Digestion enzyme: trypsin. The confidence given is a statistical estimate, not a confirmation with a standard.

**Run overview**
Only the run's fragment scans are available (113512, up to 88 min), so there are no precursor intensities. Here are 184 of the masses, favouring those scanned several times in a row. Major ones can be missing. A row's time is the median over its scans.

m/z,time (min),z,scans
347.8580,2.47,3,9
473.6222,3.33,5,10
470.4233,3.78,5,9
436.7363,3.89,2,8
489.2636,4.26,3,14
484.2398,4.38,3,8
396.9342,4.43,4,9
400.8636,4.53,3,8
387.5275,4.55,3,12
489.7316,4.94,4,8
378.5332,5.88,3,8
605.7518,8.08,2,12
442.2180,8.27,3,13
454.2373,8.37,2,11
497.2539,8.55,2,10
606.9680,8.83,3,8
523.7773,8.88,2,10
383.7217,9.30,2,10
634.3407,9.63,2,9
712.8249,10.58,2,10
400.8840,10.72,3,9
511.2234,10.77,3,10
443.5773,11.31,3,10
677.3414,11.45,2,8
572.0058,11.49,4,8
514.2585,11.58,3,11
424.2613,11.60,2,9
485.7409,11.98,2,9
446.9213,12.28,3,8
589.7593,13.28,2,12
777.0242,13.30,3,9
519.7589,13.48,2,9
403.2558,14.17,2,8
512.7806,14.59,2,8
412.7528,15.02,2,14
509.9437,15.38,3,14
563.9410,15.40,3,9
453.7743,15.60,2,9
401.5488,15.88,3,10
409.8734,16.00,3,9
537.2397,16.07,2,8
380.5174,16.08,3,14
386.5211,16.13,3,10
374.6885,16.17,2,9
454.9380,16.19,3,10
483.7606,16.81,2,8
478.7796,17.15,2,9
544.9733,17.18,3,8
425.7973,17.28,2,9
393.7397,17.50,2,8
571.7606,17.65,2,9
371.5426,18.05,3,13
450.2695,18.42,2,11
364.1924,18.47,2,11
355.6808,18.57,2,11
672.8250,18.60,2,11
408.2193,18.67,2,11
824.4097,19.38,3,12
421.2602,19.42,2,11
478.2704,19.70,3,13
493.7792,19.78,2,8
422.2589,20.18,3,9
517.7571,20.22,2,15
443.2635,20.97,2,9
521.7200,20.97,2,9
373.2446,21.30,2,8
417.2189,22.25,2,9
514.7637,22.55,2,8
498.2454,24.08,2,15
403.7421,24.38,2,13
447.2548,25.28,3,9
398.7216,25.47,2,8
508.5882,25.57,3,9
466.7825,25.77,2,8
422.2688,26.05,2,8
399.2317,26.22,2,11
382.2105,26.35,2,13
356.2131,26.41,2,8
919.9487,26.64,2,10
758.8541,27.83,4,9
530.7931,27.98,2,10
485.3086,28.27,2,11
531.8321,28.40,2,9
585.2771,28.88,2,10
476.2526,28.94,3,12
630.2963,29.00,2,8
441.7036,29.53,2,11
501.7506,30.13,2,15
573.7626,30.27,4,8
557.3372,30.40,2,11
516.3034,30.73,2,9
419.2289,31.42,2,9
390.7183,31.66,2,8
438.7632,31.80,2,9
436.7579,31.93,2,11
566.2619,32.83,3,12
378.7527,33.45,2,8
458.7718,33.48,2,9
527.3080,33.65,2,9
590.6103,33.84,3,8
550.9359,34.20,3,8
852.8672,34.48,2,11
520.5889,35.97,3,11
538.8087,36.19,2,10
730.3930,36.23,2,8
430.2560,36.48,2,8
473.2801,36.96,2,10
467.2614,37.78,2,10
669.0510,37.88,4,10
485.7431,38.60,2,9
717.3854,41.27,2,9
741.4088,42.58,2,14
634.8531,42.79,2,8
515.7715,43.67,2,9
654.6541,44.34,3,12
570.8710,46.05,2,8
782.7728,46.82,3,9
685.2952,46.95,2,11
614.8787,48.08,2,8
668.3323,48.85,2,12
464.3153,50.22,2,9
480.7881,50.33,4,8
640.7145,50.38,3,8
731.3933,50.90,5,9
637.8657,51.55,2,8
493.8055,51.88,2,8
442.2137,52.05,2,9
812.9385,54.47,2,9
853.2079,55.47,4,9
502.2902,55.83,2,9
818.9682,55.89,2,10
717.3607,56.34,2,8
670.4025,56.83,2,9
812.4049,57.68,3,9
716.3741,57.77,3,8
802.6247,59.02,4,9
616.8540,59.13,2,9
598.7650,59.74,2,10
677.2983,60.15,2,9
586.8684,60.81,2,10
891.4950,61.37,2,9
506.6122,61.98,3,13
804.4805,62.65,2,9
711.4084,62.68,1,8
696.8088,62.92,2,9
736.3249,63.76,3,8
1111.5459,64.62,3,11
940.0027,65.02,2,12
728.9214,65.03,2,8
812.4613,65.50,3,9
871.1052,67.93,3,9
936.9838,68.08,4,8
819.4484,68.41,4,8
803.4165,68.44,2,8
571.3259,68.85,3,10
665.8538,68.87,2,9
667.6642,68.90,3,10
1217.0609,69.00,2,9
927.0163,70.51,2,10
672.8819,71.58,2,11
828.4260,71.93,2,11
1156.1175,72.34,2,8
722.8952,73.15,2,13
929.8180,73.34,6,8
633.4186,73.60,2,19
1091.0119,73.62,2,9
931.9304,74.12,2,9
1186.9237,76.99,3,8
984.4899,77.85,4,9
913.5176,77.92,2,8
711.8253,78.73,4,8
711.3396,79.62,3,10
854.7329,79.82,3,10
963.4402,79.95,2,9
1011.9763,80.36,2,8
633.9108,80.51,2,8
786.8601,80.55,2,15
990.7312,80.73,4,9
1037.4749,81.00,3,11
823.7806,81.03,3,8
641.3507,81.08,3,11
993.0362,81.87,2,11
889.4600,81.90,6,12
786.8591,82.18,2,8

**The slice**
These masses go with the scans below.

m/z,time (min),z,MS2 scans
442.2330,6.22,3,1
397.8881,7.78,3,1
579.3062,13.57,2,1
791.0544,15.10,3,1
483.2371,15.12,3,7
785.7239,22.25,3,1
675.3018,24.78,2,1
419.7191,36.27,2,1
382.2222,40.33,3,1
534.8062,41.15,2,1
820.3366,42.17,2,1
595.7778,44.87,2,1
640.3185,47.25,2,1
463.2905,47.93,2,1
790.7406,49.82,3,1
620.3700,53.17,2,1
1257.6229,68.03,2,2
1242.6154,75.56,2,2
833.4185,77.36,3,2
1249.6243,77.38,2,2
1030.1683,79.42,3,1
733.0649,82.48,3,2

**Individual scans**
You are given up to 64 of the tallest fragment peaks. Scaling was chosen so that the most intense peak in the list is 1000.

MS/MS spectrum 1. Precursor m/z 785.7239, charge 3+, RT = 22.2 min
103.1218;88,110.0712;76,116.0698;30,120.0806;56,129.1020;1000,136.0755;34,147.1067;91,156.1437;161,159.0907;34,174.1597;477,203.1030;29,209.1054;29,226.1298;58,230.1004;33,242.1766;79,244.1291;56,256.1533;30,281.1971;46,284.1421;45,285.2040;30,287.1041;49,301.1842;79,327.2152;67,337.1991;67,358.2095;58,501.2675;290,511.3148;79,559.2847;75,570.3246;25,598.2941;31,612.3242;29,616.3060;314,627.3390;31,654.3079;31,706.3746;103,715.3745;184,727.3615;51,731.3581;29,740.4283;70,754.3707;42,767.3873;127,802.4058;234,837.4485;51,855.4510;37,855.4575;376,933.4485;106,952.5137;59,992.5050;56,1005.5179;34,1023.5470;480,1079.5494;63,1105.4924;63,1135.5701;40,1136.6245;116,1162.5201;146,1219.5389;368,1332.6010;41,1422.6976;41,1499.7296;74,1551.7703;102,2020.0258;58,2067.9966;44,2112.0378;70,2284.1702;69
Putative peptide: KPTTAAGLDPAIGGGDMSVGGGSGPGK
ID confidence: 99%
Peak annotations:
- y1-H2O, 129.1020
- int(TT), 203.1030
- int(TAA), 244.1291
- y3, 301.1842
- y4, 358.2095
- y7, 559.2847
- b6, 570.3246
- y8-H2O, 598.2941
- y8, 616.3060
- b7, 627.3390
- y9, 715.3745
- b8, 740.4283
- y10, 802.4058
- b9-H2O, 837.4485
- b9, 855.4575
- y11, 933.4485
- b10, 952.5137
- b11, 1023.5470
- y13, 1105.4924
- b12, 1136.6245
- y14, 1162.5201
- y15, 1219.5389

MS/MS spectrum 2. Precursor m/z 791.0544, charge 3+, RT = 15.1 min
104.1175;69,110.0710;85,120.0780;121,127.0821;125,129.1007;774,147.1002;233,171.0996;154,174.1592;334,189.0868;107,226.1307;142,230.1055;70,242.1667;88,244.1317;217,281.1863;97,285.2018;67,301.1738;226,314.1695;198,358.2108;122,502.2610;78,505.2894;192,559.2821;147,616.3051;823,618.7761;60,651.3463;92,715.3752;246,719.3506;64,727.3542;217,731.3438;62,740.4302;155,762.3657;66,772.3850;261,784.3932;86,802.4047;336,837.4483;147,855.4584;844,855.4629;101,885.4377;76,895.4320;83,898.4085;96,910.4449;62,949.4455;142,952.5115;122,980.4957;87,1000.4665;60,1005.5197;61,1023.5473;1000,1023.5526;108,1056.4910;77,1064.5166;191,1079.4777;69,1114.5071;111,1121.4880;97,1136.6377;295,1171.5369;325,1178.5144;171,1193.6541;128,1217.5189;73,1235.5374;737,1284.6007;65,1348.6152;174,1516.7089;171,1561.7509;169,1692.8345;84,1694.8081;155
Compared with scan 1, the neutral mass is about 15.99 Da heavier. Shared peaks include scan 1's b10, b11, b12, y4, y7, y8, y9 and y10. Shifted by that mass: that scan's y11 to 949.4455, y13 to 1121.4880, y14 to 1178.5144, y15 to 1235.5374.
Putative peptide: KPTTAAGLDPAIGGGDM(+15.99)SVGGGSGPGK
ID confidence: 99%
Peak annotations:
- y1-H2O, 129.1007
- int(TAA), 244.1317
- y4, 358.2108
- y6, 502.2610
- y7, 559.2821
- y8, 616.3051
- y9, 715.3752
- b8, 740.4302
- y10-H2O, 784.3932
- y10, 802.4047
- b9-H2O, 837.4483
- b9, 855.4584
- y11-CH4SO, 885.4377
- y11, 949.4455
- b10, 952.5115
- y12-CH4SO, 1000.4665
- b11, 1023.5473
- y25-H2O 2+, 1064.5166
- y14-CH4SO, 1114.5071
- y13, 1121.4880
- b12, 1136.6377
- y15-CH4SO, 1171.5369
- y14, 1178.5144
- b13, 1193.6541
- y15-H2O, 1217.5189
- y15, 1235.5374
- y16, 1348.6152
- y18, 1516.7089

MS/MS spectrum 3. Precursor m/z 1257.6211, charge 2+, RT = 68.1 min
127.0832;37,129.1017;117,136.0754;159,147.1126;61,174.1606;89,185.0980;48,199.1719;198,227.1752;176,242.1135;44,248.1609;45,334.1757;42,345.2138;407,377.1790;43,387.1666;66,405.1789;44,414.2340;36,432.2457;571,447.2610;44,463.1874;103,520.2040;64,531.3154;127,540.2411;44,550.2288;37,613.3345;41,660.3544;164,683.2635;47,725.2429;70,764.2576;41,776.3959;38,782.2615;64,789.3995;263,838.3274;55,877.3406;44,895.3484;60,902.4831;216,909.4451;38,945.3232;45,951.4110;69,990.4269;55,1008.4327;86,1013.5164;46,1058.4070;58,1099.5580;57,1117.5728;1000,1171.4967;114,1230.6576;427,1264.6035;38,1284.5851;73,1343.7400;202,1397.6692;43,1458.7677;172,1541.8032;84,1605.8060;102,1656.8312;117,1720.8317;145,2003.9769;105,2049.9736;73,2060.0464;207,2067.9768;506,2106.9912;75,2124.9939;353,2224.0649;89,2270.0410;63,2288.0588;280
Putative peptide: no confident match

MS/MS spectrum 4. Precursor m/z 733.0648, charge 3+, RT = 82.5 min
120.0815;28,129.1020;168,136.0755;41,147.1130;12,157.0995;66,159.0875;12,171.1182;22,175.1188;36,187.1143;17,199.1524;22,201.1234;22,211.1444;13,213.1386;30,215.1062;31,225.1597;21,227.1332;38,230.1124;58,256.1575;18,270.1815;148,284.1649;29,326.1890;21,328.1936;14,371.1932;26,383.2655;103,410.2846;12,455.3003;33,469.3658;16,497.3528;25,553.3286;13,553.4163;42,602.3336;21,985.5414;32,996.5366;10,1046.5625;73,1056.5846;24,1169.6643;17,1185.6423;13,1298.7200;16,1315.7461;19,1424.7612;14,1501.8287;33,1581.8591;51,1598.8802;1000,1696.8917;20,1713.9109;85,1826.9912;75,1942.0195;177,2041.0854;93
Putative peptide: GVVDIDPWLRPFAQVLSER
ID confidence: 99%
Peak annotations:
- imm(F), 120.0815
- a2, 129.1020
- b2, 157.0995
- y1, 175.1188
- int(LS), 201.1234
- b4, 371.1932
- int(PWLR), 553.3286
- y9, 1046.5625
- y10-NH3, 1185.6423
- y11-NH3, 1298.7200
- y11, 1315.7461
- y12, 1501.8287
- y13-NH3, 1581.8591
- y13, 1598.8802
- y14-NH3, 1696.8917
- y14, 1713.9109
- y15, 1826.9912
- y16, 1942.0195
- y17, 2041.0854

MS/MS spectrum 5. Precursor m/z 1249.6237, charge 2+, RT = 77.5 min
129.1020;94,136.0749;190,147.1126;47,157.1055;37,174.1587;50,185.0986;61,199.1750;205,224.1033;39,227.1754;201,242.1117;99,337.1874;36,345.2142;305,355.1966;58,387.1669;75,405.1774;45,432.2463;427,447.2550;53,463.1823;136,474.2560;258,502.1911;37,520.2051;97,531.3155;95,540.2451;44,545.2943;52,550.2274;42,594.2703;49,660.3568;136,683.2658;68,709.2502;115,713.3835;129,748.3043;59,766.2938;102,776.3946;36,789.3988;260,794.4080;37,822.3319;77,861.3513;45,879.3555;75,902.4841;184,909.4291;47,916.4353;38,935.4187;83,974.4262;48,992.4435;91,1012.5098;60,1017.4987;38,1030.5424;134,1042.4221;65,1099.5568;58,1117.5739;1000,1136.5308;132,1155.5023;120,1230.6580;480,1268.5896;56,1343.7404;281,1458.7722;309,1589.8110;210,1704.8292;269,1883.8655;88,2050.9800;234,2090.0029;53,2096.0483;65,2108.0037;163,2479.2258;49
Putative peptide: not identified

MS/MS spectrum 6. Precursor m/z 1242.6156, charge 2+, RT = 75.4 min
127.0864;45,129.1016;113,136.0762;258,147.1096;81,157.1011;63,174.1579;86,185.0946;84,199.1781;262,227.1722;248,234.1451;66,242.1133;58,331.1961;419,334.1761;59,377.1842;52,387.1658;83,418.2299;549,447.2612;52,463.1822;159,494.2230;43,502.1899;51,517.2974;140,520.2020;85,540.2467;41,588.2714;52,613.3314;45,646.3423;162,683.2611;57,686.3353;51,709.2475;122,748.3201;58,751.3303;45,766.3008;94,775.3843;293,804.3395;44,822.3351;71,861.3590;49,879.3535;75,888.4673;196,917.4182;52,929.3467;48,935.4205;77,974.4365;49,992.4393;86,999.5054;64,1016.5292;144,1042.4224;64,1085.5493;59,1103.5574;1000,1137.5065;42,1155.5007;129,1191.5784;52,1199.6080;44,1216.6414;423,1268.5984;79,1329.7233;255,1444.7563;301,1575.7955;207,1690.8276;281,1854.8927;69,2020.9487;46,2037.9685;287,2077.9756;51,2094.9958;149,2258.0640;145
Putative peptide: LLYGPSYDMDLISQIEEVSPSK
ID confidence: 99%
Peak annotations:
- y1-H2O, 129.1016
- imm(Y), 136.0762
- a2, 199.1781
- b2, 227.1722
- y2, 234.1451
- int(GPS), 242.1133
- y3, 331.1961
- int(LYG), 334.1761
- y4, 418.2299
- b4, 447.2612
- int(PSYD), 463.1822
- y5, 517.2974
- b6-H2O, 613.3314
- y6, 646.3423
- int(PSYDMD), 709.2475
- y7, 775.3843
- y8, 888.4673
- y9-NH3, 999.5054
- y9, 1016.5292
- y10-H2O, 1085.5493
- y10, 1103.5574
- b10-H2O, 1137.5065
- b10, 1155.5007
- y11-NH3, 1199.6080
- y11, 1216.6414
- b11, 1268.5984
- y12, 1329.7233
- y13, 1444.7563
- y14, 1575.7955
- y15, 1690.8276
- y18-NH3, 2020.9487
- y18, 2037.9685
- y19-NH3, 2077.9756
- y19, 2094.9958
- y20, 2258.0640

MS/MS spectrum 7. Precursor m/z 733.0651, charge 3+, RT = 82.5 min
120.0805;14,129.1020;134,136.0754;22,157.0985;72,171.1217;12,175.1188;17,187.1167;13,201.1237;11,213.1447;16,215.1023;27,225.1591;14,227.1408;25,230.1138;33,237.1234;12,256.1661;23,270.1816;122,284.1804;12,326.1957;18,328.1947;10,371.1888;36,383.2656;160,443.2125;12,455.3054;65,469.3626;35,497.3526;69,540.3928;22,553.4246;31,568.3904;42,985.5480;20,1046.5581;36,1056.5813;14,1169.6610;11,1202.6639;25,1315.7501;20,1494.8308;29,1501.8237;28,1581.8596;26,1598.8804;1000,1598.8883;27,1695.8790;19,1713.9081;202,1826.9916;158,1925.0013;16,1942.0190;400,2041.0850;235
The same precursor as scan 4 and at about the same time. Shared peaks include that scan's y9, y11, y12, y13, y14, y15, y16 and y17.
Putative peptide: GVVDIDPWLRPFAQVLSER
ID confidence: 99%
Peak annotations:
- imm(F), 120.0805
- a2, 129.1020
- b2, 157.0985
- y1, 175.1188
- int(LS), 201.1237
- int(VD), 215.1023
- b3, 256.1661
- b4, 371.1888
- int(VDID), 443.2125
- y9, 1046.5581
- y10, 1202.6639
- y11, 1315.7501
- y12, 1501.8237
- y13-NH3, 1581.8596
- y13, 1598.8804
- y14, 1713.9081
- y15, 1826.9916
- y16-NH3, 1925.0013
- y16, 1942.0190
- y17, 2041.0850

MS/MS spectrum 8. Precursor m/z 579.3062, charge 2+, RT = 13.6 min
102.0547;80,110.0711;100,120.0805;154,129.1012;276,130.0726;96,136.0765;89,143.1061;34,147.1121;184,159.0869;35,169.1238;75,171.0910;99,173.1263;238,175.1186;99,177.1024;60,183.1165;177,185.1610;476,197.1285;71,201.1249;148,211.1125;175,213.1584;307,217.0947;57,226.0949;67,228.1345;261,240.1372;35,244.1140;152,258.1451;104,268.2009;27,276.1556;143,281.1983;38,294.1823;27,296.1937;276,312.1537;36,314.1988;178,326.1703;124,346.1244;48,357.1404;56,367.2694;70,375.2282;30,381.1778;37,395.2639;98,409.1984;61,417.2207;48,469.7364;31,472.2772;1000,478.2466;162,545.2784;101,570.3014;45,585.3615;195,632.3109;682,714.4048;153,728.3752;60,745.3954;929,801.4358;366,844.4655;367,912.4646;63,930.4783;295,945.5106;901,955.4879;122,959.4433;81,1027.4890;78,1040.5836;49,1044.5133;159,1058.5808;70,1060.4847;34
Putative peptide: LNESEIPVEK
ID confidence: 99%
Peak annotations:
- imm(E), 102.0547
- y1-H2O, 129.1012
- y1, 147.1121
- b2, 228.1345
- y2-H2O, 258.1451
- y2, 276.1556
- int(PVE), 326.1703
- int(ESE), 346.1244
- y3, 375.2282
- y4, 472.2772
- prec-H2O 2+, 570.3014
- y5, 585.3615
- y6, 714.4048
- y7, 801.4358
- y8-H2O, 912.4646
- y8, 930.4783
- y9-NH3, 1027.4890
- y9, 1044.5133
Looks chimeric with: VLTVISQNQR (2+, m/z 579.34): y1 175.1186, b2 213.1584, y3 417.2207, y4 545.2784, y5 632.3109, y6 745.3954, y7 844.4655, y8 945.5106

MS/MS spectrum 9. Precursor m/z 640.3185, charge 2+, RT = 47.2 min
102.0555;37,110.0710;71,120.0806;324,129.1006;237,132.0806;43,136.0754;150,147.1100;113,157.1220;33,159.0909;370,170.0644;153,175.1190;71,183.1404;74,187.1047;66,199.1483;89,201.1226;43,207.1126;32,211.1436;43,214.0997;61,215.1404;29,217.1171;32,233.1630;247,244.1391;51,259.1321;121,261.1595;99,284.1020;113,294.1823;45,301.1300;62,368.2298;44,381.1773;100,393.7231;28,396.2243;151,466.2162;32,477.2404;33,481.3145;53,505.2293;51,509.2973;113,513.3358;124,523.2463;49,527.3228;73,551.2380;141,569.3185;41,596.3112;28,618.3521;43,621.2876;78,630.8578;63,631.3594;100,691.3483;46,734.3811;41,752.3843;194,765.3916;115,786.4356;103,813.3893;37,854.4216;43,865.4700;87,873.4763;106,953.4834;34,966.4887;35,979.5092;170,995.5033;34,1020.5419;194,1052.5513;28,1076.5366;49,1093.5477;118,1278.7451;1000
Putative peptide: WNNLLEESFK
ID confidence: 99%
Peak annotations:
- imm(E), 102.0555
- imm(F), 120.0806
- y1, 147.1100
- imm(W), 159.0909
- b2-NH3, 284.1020
- y2, 294.1823
- b2, 301.1300
- y5-H2O, 621.2876
- y6-H2O, 734.3811
- y6, 752.3843
- y7, 865.4700
- y8, 979.5092
- y9-NH3, 1076.5366
- y9, 1093.5477

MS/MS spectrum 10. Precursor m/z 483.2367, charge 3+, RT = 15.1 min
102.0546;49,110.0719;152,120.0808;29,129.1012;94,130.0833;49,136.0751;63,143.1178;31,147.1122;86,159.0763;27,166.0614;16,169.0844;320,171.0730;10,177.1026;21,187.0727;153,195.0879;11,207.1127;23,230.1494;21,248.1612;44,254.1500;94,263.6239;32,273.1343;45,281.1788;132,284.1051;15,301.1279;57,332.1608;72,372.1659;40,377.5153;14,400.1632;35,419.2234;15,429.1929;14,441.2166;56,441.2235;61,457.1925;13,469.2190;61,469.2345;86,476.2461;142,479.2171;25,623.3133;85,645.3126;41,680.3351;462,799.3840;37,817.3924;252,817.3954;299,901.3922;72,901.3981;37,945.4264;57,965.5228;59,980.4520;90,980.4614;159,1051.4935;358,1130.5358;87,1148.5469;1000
Putative peptide: EGIPAYHGFGGNTK
ID confidence: 99%
Peak annotations:
- a1, 102.0546
- imm(H), 110.0719
- imm(F), 120.0808
- y1-H2O, 129.1012
- imm(Y), 136.0751
- y1, 147.1122
- a2, 159.0763
- b2, 187.0727
- int(HG), 195.0879
- y2-H2O, 230.1494
- y2, 248.1612
- int(YH-CO), 273.1343
- int(YH), 301.1279
- y7-NH3 2+, 332.1608
- int(AYH), 372.1659
- y4, 419.2234
- int(PAYH), 469.2190
- y5, 476.2461
- y6, 623.3133
- y7, 680.3351
- y8-H2O, 799.3840
- y8, 817.3954
- y9, 980.4614
- y10, 1051.4935
- y11-H2O, 1130.5358
- y11, 1148.5469

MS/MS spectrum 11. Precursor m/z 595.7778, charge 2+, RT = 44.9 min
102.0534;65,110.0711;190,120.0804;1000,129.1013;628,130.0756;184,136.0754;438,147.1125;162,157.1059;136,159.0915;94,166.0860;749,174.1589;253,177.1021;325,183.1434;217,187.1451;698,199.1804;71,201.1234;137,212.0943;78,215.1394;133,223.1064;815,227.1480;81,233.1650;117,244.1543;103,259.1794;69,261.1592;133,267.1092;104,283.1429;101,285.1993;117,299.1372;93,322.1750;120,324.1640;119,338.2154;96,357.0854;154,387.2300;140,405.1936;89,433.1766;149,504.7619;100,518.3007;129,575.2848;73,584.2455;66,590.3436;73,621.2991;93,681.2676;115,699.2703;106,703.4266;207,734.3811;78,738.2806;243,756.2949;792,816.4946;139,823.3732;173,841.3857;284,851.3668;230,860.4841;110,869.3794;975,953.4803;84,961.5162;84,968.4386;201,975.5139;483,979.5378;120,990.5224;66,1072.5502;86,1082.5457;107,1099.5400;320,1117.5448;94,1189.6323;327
Putative peptide: EHGPYDGIVGF
ID confidence: 99%
Peak annotations:
- a1, 102.0534
- imm(H), 110.0711
- imm(F), 120.0804
- imm(Y), 136.0754
- y1, 166.0860
- y2, 223.1064
- b2, 267.1092
- y3, 322.1750
- b5, 584.2455
- b6-H2O, 681.2676
- b6, 699.2703
- b7-H2O, 738.2806
- b7, 756.2949
- a8, 841.3857
- b8-H2O, 851.3668
- b8, 869.3794
- b9, 968.4386

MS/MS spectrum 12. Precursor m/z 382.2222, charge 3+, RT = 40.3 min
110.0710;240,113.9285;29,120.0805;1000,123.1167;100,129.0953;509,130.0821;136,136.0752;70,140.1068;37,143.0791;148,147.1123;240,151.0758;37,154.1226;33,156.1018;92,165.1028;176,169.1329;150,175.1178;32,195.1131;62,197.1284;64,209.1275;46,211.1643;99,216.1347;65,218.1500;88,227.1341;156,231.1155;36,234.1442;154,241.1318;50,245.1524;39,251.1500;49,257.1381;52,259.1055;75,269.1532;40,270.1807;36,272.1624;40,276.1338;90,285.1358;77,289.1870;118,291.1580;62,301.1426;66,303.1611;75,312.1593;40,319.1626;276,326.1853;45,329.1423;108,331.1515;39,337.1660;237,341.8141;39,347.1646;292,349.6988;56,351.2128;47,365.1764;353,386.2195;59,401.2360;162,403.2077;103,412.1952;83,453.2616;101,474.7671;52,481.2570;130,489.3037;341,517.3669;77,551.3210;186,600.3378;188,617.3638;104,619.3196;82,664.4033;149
Putative peptide: PVFHIGFISK
ID confidence: 98%
Peak annotations:
- imm(H), 110.0710
- imm(F), 120.0805
- y1, 147.1123
- a2, 169.1329
- b2, 197.1284
- y2-H2O, 216.1347
- y2, 234.1442
- b4 2+, 241.1318
- b6 2+, 326.1853
- y7 2+, 401.2360
- a4, 453.2616
- y8 2+, 474.7671
- b4, 481.2570
- y5, 551.3210
- y6, 664.4033

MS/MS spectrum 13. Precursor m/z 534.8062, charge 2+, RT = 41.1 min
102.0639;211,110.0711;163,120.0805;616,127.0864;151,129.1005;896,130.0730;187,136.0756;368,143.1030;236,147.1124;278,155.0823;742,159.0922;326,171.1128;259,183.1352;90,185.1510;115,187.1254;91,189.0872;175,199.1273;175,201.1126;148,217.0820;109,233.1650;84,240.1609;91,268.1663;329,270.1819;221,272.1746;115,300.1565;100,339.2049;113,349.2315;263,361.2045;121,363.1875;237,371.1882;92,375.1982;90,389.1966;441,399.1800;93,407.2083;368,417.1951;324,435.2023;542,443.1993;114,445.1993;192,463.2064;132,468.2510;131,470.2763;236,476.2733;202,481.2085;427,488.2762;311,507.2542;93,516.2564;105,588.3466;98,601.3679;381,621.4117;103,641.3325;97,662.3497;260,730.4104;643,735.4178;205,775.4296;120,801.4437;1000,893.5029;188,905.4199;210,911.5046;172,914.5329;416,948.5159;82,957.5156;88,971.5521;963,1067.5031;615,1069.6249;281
Putative peptide: PGLAEIIAER
ID confidence: 99%
Peak annotations:
- a2, 127.0864
- b2, 155.0823
- b3, 268.1663
- b4, 339.2049
- y3, 375.1982
- b5, 468.2510
- y4-H2O, 470.2763
- y4, 488.2762
- y5, 601.3679
- y6, 730.4104
- y7, 801.4437
- y8, 914.5329
- y9, 971.5521

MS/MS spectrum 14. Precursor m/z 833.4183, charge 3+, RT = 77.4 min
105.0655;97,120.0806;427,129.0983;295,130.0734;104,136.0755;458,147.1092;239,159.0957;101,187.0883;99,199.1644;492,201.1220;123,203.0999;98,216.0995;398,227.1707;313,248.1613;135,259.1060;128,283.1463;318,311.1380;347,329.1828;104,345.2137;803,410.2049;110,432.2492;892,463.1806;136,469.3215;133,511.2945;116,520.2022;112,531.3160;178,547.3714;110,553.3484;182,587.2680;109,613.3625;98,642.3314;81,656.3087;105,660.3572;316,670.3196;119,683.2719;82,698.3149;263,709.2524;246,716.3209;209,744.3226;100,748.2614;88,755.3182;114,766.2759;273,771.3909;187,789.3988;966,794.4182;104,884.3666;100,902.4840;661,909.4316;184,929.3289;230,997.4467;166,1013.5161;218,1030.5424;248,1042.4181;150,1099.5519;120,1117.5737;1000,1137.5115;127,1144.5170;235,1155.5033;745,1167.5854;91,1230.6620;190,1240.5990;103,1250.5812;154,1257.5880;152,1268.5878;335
Putative peptide: no confident match

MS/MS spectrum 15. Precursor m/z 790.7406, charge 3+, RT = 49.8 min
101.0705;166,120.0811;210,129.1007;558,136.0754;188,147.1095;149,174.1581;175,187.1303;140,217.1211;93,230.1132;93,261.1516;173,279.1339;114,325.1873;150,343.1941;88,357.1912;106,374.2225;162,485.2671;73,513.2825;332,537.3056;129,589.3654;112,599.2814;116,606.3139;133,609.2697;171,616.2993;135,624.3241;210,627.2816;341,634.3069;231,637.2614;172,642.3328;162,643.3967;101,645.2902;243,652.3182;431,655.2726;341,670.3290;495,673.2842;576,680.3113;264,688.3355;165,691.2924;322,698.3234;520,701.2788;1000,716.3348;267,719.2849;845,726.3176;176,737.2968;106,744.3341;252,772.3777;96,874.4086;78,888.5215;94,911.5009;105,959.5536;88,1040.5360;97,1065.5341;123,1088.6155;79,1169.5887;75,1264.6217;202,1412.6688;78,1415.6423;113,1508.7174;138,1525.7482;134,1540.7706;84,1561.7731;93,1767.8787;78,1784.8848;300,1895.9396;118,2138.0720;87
Putative peptide: LTQLEPFKNEEEFNLYLNK selected as M+1
ID confidence: 99%
Peak annotations:
- imm(Q), 101.0705
- imm(F), 120.0811
- y1-H2O, 129.1007
- imm(Y), 136.0754
- y2, 261.1516
- b3-H2O, 325.1873
- b3, 343.1941
- y4, 537.3056
- y11-NH3 2+, 698.3234
- y7, 911.5009
- y8, 1040.5360
- y9, 1169.5887
- y11, 1412.6688
- y12, 1540.7706
- y14-NH3, 1767.8787
- y14, 1784.8848
- y15-H2O, 1895.9396
- y17-NH3, 2138.0720

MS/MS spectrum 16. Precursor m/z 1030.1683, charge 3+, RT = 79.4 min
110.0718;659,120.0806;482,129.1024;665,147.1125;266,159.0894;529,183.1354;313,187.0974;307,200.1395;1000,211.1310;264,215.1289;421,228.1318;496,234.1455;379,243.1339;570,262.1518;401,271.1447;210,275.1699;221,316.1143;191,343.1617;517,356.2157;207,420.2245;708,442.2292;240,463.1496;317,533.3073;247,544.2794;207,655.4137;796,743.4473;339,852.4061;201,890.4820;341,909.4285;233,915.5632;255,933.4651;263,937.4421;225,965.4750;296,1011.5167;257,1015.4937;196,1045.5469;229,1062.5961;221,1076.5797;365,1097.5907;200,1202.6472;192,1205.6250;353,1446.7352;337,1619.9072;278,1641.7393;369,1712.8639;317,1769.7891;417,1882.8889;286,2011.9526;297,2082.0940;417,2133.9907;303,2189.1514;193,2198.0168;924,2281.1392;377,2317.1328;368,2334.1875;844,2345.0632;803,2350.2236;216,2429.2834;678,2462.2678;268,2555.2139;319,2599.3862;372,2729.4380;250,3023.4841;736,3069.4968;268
Putative peptide: DAEM(+15.99)YKPFYTLHEQLEADFPLIWSK selected as M+1
ID confidence: 99%
Peak annotations:
- imm(H), 110.0718
- imm(F), 120.0806
- y1-H2O, 129.1024
- y1, 147.1125
- imm(W), 159.0894
- y2, 234.1455
- int(LE), 243.1339
- b3, 316.1143
- y3, 420.2245
- int(QLEA), 442.2292
- b4, 463.1496
- y4, 533.3073
- y6, 743.4473
- y17 2+, 1045.5469
- y9, 1076.5797
- y10, 1205.6250
- y12, 1446.7352
- b13, 1641.7393
- y14, 1712.8639
- b14, 1769.7891
- b15, 1882.8889
- b18-CH4SO, 2133.9907
- b18, 2198.0168
- y19-NH3, 2317.1328
- y19, 2334.1875
- b19, 2345.0632
- y20, 2462.2678
- b21, 2555.2139

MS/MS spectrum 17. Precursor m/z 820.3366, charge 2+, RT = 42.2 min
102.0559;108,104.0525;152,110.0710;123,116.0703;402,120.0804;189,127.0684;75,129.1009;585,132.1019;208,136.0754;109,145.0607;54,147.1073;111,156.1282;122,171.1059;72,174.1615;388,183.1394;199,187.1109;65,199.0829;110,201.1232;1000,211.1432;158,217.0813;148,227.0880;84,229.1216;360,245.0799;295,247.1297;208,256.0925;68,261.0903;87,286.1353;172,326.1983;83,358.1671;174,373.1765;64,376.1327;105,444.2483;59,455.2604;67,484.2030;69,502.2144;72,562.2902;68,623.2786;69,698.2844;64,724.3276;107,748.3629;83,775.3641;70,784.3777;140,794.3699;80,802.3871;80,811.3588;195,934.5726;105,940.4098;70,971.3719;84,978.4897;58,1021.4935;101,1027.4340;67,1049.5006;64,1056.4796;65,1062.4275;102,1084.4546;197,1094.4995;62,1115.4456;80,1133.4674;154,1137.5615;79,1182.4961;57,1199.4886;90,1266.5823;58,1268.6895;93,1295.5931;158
Putative peptide: DIGSESTEDQAMEDI
ID confidence: 99%
Peak annotations:
- imm(E), 102.0559
- imm(M), 104.0525
- y1, 132.1019
- a2, 201.1232
- b2, 229.1216
- y2, 247.1297
- b3, 286.1353
- y3-H2O, 358.1671
- b4, 373.1765
- b5-H2O, 484.2030
- b5, 502.2144
- b10, 1062.4275
- b11-H2O, 1115.4456
- b11, 1133.4674

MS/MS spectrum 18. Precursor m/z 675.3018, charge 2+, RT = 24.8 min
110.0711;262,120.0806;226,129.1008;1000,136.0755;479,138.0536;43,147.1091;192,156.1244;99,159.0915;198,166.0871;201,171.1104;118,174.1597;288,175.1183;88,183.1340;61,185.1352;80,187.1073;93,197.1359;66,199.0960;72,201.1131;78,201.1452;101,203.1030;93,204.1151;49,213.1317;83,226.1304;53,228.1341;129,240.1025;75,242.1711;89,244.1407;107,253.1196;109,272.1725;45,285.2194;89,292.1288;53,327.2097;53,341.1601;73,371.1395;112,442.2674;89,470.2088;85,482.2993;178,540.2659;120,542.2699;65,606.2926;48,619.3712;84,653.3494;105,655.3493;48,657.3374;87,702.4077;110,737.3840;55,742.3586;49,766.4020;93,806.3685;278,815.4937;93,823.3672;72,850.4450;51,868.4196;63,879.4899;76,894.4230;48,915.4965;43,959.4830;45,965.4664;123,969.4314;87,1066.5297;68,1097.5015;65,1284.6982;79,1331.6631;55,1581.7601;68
Putative peptide: KFGDSAAEYQSF
ID confidence: 80%
Peak annotations:
- imm(F), 120.0806
- imm(Y), 136.0755
- y1, 166.0871
- y2, 253.1196
- b6, 606.2926
- b8, 806.3685
- b9, 969.4314
- b10, 1097.5015

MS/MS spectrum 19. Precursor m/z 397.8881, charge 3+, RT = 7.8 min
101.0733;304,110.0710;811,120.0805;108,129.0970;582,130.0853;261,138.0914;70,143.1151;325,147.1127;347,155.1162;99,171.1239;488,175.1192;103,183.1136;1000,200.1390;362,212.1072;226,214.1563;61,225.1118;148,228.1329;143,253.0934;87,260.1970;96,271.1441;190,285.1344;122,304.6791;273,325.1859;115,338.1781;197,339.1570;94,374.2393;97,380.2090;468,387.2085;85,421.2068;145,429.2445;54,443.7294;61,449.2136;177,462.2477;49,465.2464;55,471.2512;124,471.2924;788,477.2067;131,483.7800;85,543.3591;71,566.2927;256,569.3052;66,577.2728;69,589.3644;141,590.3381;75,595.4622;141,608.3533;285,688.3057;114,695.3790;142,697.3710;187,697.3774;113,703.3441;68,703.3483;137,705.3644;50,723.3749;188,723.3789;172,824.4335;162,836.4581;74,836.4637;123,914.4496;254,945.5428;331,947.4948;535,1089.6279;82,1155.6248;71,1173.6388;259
Putative peptide: QVQIDHPNLK
ID confidence: 99%
Peak annotations:
- imm(H), 110.0710
- y1-NH3, 130.0853
- y1, 147.1127
- a2, 200.1390
- b2, 228.1329
- y2, 260.1970
- y5 2+, 304.6791
- int(PNL), 325.1859
- b3-H2O, 338.1781
- y3, 374.2393
- int(HPNL), 462.2477
- y4, 471.2924
- b5-H2O, 566.2927
- y5, 608.3533
- b6-H2O, 703.3483
- y6-H2O, 705.3644
- y6, 723.3789
- y7, 836.4637
- b8-H2O, 914.4496
- y8-NH3, 947.4948

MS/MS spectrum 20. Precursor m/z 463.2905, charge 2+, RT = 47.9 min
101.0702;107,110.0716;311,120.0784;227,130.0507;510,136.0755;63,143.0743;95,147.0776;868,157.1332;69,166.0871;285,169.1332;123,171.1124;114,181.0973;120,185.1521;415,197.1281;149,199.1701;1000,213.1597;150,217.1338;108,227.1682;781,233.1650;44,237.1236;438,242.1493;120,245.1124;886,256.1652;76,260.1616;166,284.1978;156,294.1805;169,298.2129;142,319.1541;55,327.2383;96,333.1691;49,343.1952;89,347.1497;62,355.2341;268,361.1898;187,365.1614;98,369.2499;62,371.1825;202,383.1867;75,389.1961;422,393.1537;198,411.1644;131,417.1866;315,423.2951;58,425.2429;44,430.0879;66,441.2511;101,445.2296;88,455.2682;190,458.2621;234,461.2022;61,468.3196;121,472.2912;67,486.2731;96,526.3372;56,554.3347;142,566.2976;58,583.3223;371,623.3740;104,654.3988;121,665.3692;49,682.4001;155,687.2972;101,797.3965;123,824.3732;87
Putative peptide: IVAALPTIQ
ID confidence: 99%
Peak annotations:
- imm(Q), 101.0702
- y1-NH3, 130.0507
- y1, 147.0776
- b2, 213.1597
- y2-H2O, 242.1493
- int(AAL), 256.1652
- y2, 260.1616
- b3, 284.1978
- a4, 327.2383
- y3-H2O, 343.1952
- b4, 355.2341
- y4, 458.2621
- b5, 468.3196

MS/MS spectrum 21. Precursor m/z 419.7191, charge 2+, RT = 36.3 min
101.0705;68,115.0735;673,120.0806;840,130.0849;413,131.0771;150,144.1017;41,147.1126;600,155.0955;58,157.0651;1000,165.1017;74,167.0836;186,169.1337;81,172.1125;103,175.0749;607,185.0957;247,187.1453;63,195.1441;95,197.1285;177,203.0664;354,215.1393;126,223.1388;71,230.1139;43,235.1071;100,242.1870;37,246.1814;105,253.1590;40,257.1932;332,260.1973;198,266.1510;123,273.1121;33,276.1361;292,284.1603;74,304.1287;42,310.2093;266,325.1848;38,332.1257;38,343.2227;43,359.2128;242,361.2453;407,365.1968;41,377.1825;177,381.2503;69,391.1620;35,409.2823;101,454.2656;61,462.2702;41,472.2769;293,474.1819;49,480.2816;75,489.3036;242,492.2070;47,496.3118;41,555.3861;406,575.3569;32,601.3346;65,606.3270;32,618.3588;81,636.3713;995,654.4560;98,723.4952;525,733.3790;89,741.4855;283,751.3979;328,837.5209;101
Putative peptide: SDFQTLK
ID confidence: 99%
Peak annotations:
- imm(Q), 101.0705
- imm(F), 120.0806
- y1-NH3, 130.0849
- y1, 147.1126
- b2, 203.0664
- y2-H2O, 242.1870
- y2, 260.1973
- b3-H2O, 332.1257
- y3, 361.2453
- int(FQT), 377.1825
- int(DFQ), 391.1620
- y4-NH3, 472.2769
- y4, 489.3036
- int(DFQT), 492.2070
- y5-H2O, 618.3588
- y5, 636.3713
- y6, 751.3979

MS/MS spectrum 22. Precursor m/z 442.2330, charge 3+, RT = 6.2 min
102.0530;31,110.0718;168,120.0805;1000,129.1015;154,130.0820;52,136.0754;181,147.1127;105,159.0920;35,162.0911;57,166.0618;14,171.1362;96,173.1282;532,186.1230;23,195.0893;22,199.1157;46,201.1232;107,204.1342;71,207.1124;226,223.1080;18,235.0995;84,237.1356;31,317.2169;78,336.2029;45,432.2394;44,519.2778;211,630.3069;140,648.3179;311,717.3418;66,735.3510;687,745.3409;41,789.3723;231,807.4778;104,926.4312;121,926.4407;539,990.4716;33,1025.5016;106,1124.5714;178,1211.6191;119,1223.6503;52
Putative peptide: TVVVHGGQDDLGK
ID confidence: 99%
Peak annotations:
- imm(H), 110.0718
- y1-H2O, 129.1015
- y1, 147.1127
- a2, 173.1282
- y2-H2O, 186.1230
- b2, 201.1232
- y2, 204.1342
- y3, 317.2169
- int(VVH), 336.2029
- y8, 789.3723
- y9, 926.4312
- b10-H2O, 990.4716
- y10, 1025.5016
- y11, 1124.5714

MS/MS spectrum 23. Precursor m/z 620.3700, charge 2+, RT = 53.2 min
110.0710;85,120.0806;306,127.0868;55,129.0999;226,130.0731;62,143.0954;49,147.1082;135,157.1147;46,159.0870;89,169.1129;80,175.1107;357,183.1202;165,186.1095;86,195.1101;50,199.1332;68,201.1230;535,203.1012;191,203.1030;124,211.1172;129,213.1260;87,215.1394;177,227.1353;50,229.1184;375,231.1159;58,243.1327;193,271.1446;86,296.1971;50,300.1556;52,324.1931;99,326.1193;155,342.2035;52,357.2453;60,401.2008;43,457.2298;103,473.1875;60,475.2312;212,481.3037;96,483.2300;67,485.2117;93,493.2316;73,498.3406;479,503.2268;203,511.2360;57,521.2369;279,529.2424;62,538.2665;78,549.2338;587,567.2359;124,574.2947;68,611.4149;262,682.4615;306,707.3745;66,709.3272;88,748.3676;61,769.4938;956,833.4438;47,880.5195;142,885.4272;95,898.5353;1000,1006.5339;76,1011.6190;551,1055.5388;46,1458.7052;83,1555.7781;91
Putative peptide: EVIESALPLLR
ID confidence: 99%
Peak annotations:
- a2, 201.1230
- int(IE-CO), 215.1394
- b2, 229.1184
- int(IE), 243.1327
- b3-H2O, 324.1931
- b3, 342.2035
- int(IESA), 401.2008
- y4, 498.3406
- y6, 682.4615
- y7, 769.4938
- y8-H2O, 880.5195
- y8, 898.5353
- y9, 1011.6190

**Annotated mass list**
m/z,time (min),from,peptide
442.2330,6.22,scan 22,TVVVHGGQDDLGK
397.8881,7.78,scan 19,QVQIDHPNLK
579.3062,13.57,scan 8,LNESEIPVEK
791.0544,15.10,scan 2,KPTTAAGLDPAIGGGDM(+15.99)SVGGGSGPGK
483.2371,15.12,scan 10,EGIPAYHGFGGNTK
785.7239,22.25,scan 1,KPTTAAGLDPAIGGGDMSVGGGSGPGK
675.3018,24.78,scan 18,KFGDSAAEYQSF (uncertain)
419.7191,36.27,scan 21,SDFQTLK
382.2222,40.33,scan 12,PVFHIGFISK
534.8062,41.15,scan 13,PGLAEIIAER
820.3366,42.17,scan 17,DIGSESTEDQAMEDI
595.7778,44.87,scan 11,EHGPYDGIVGF
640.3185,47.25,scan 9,WNNLLEESFK
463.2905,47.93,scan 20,IVAALPTIQ
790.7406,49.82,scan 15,LTQLEPFKNEEEFNLYLNK selected as M+1
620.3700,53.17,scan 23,EVIESALPLLR
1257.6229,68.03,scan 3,unlabelled
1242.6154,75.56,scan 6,LLYGPSYDMDLISQIEEVSPSK
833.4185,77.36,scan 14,unlabelled
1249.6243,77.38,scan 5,unlabelled
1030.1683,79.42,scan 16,DAEM(+15.99)YKPFYTLHEQLEADFPLIWSK selected as M+1
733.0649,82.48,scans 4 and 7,GVVDIDPWLRPFAQVLSER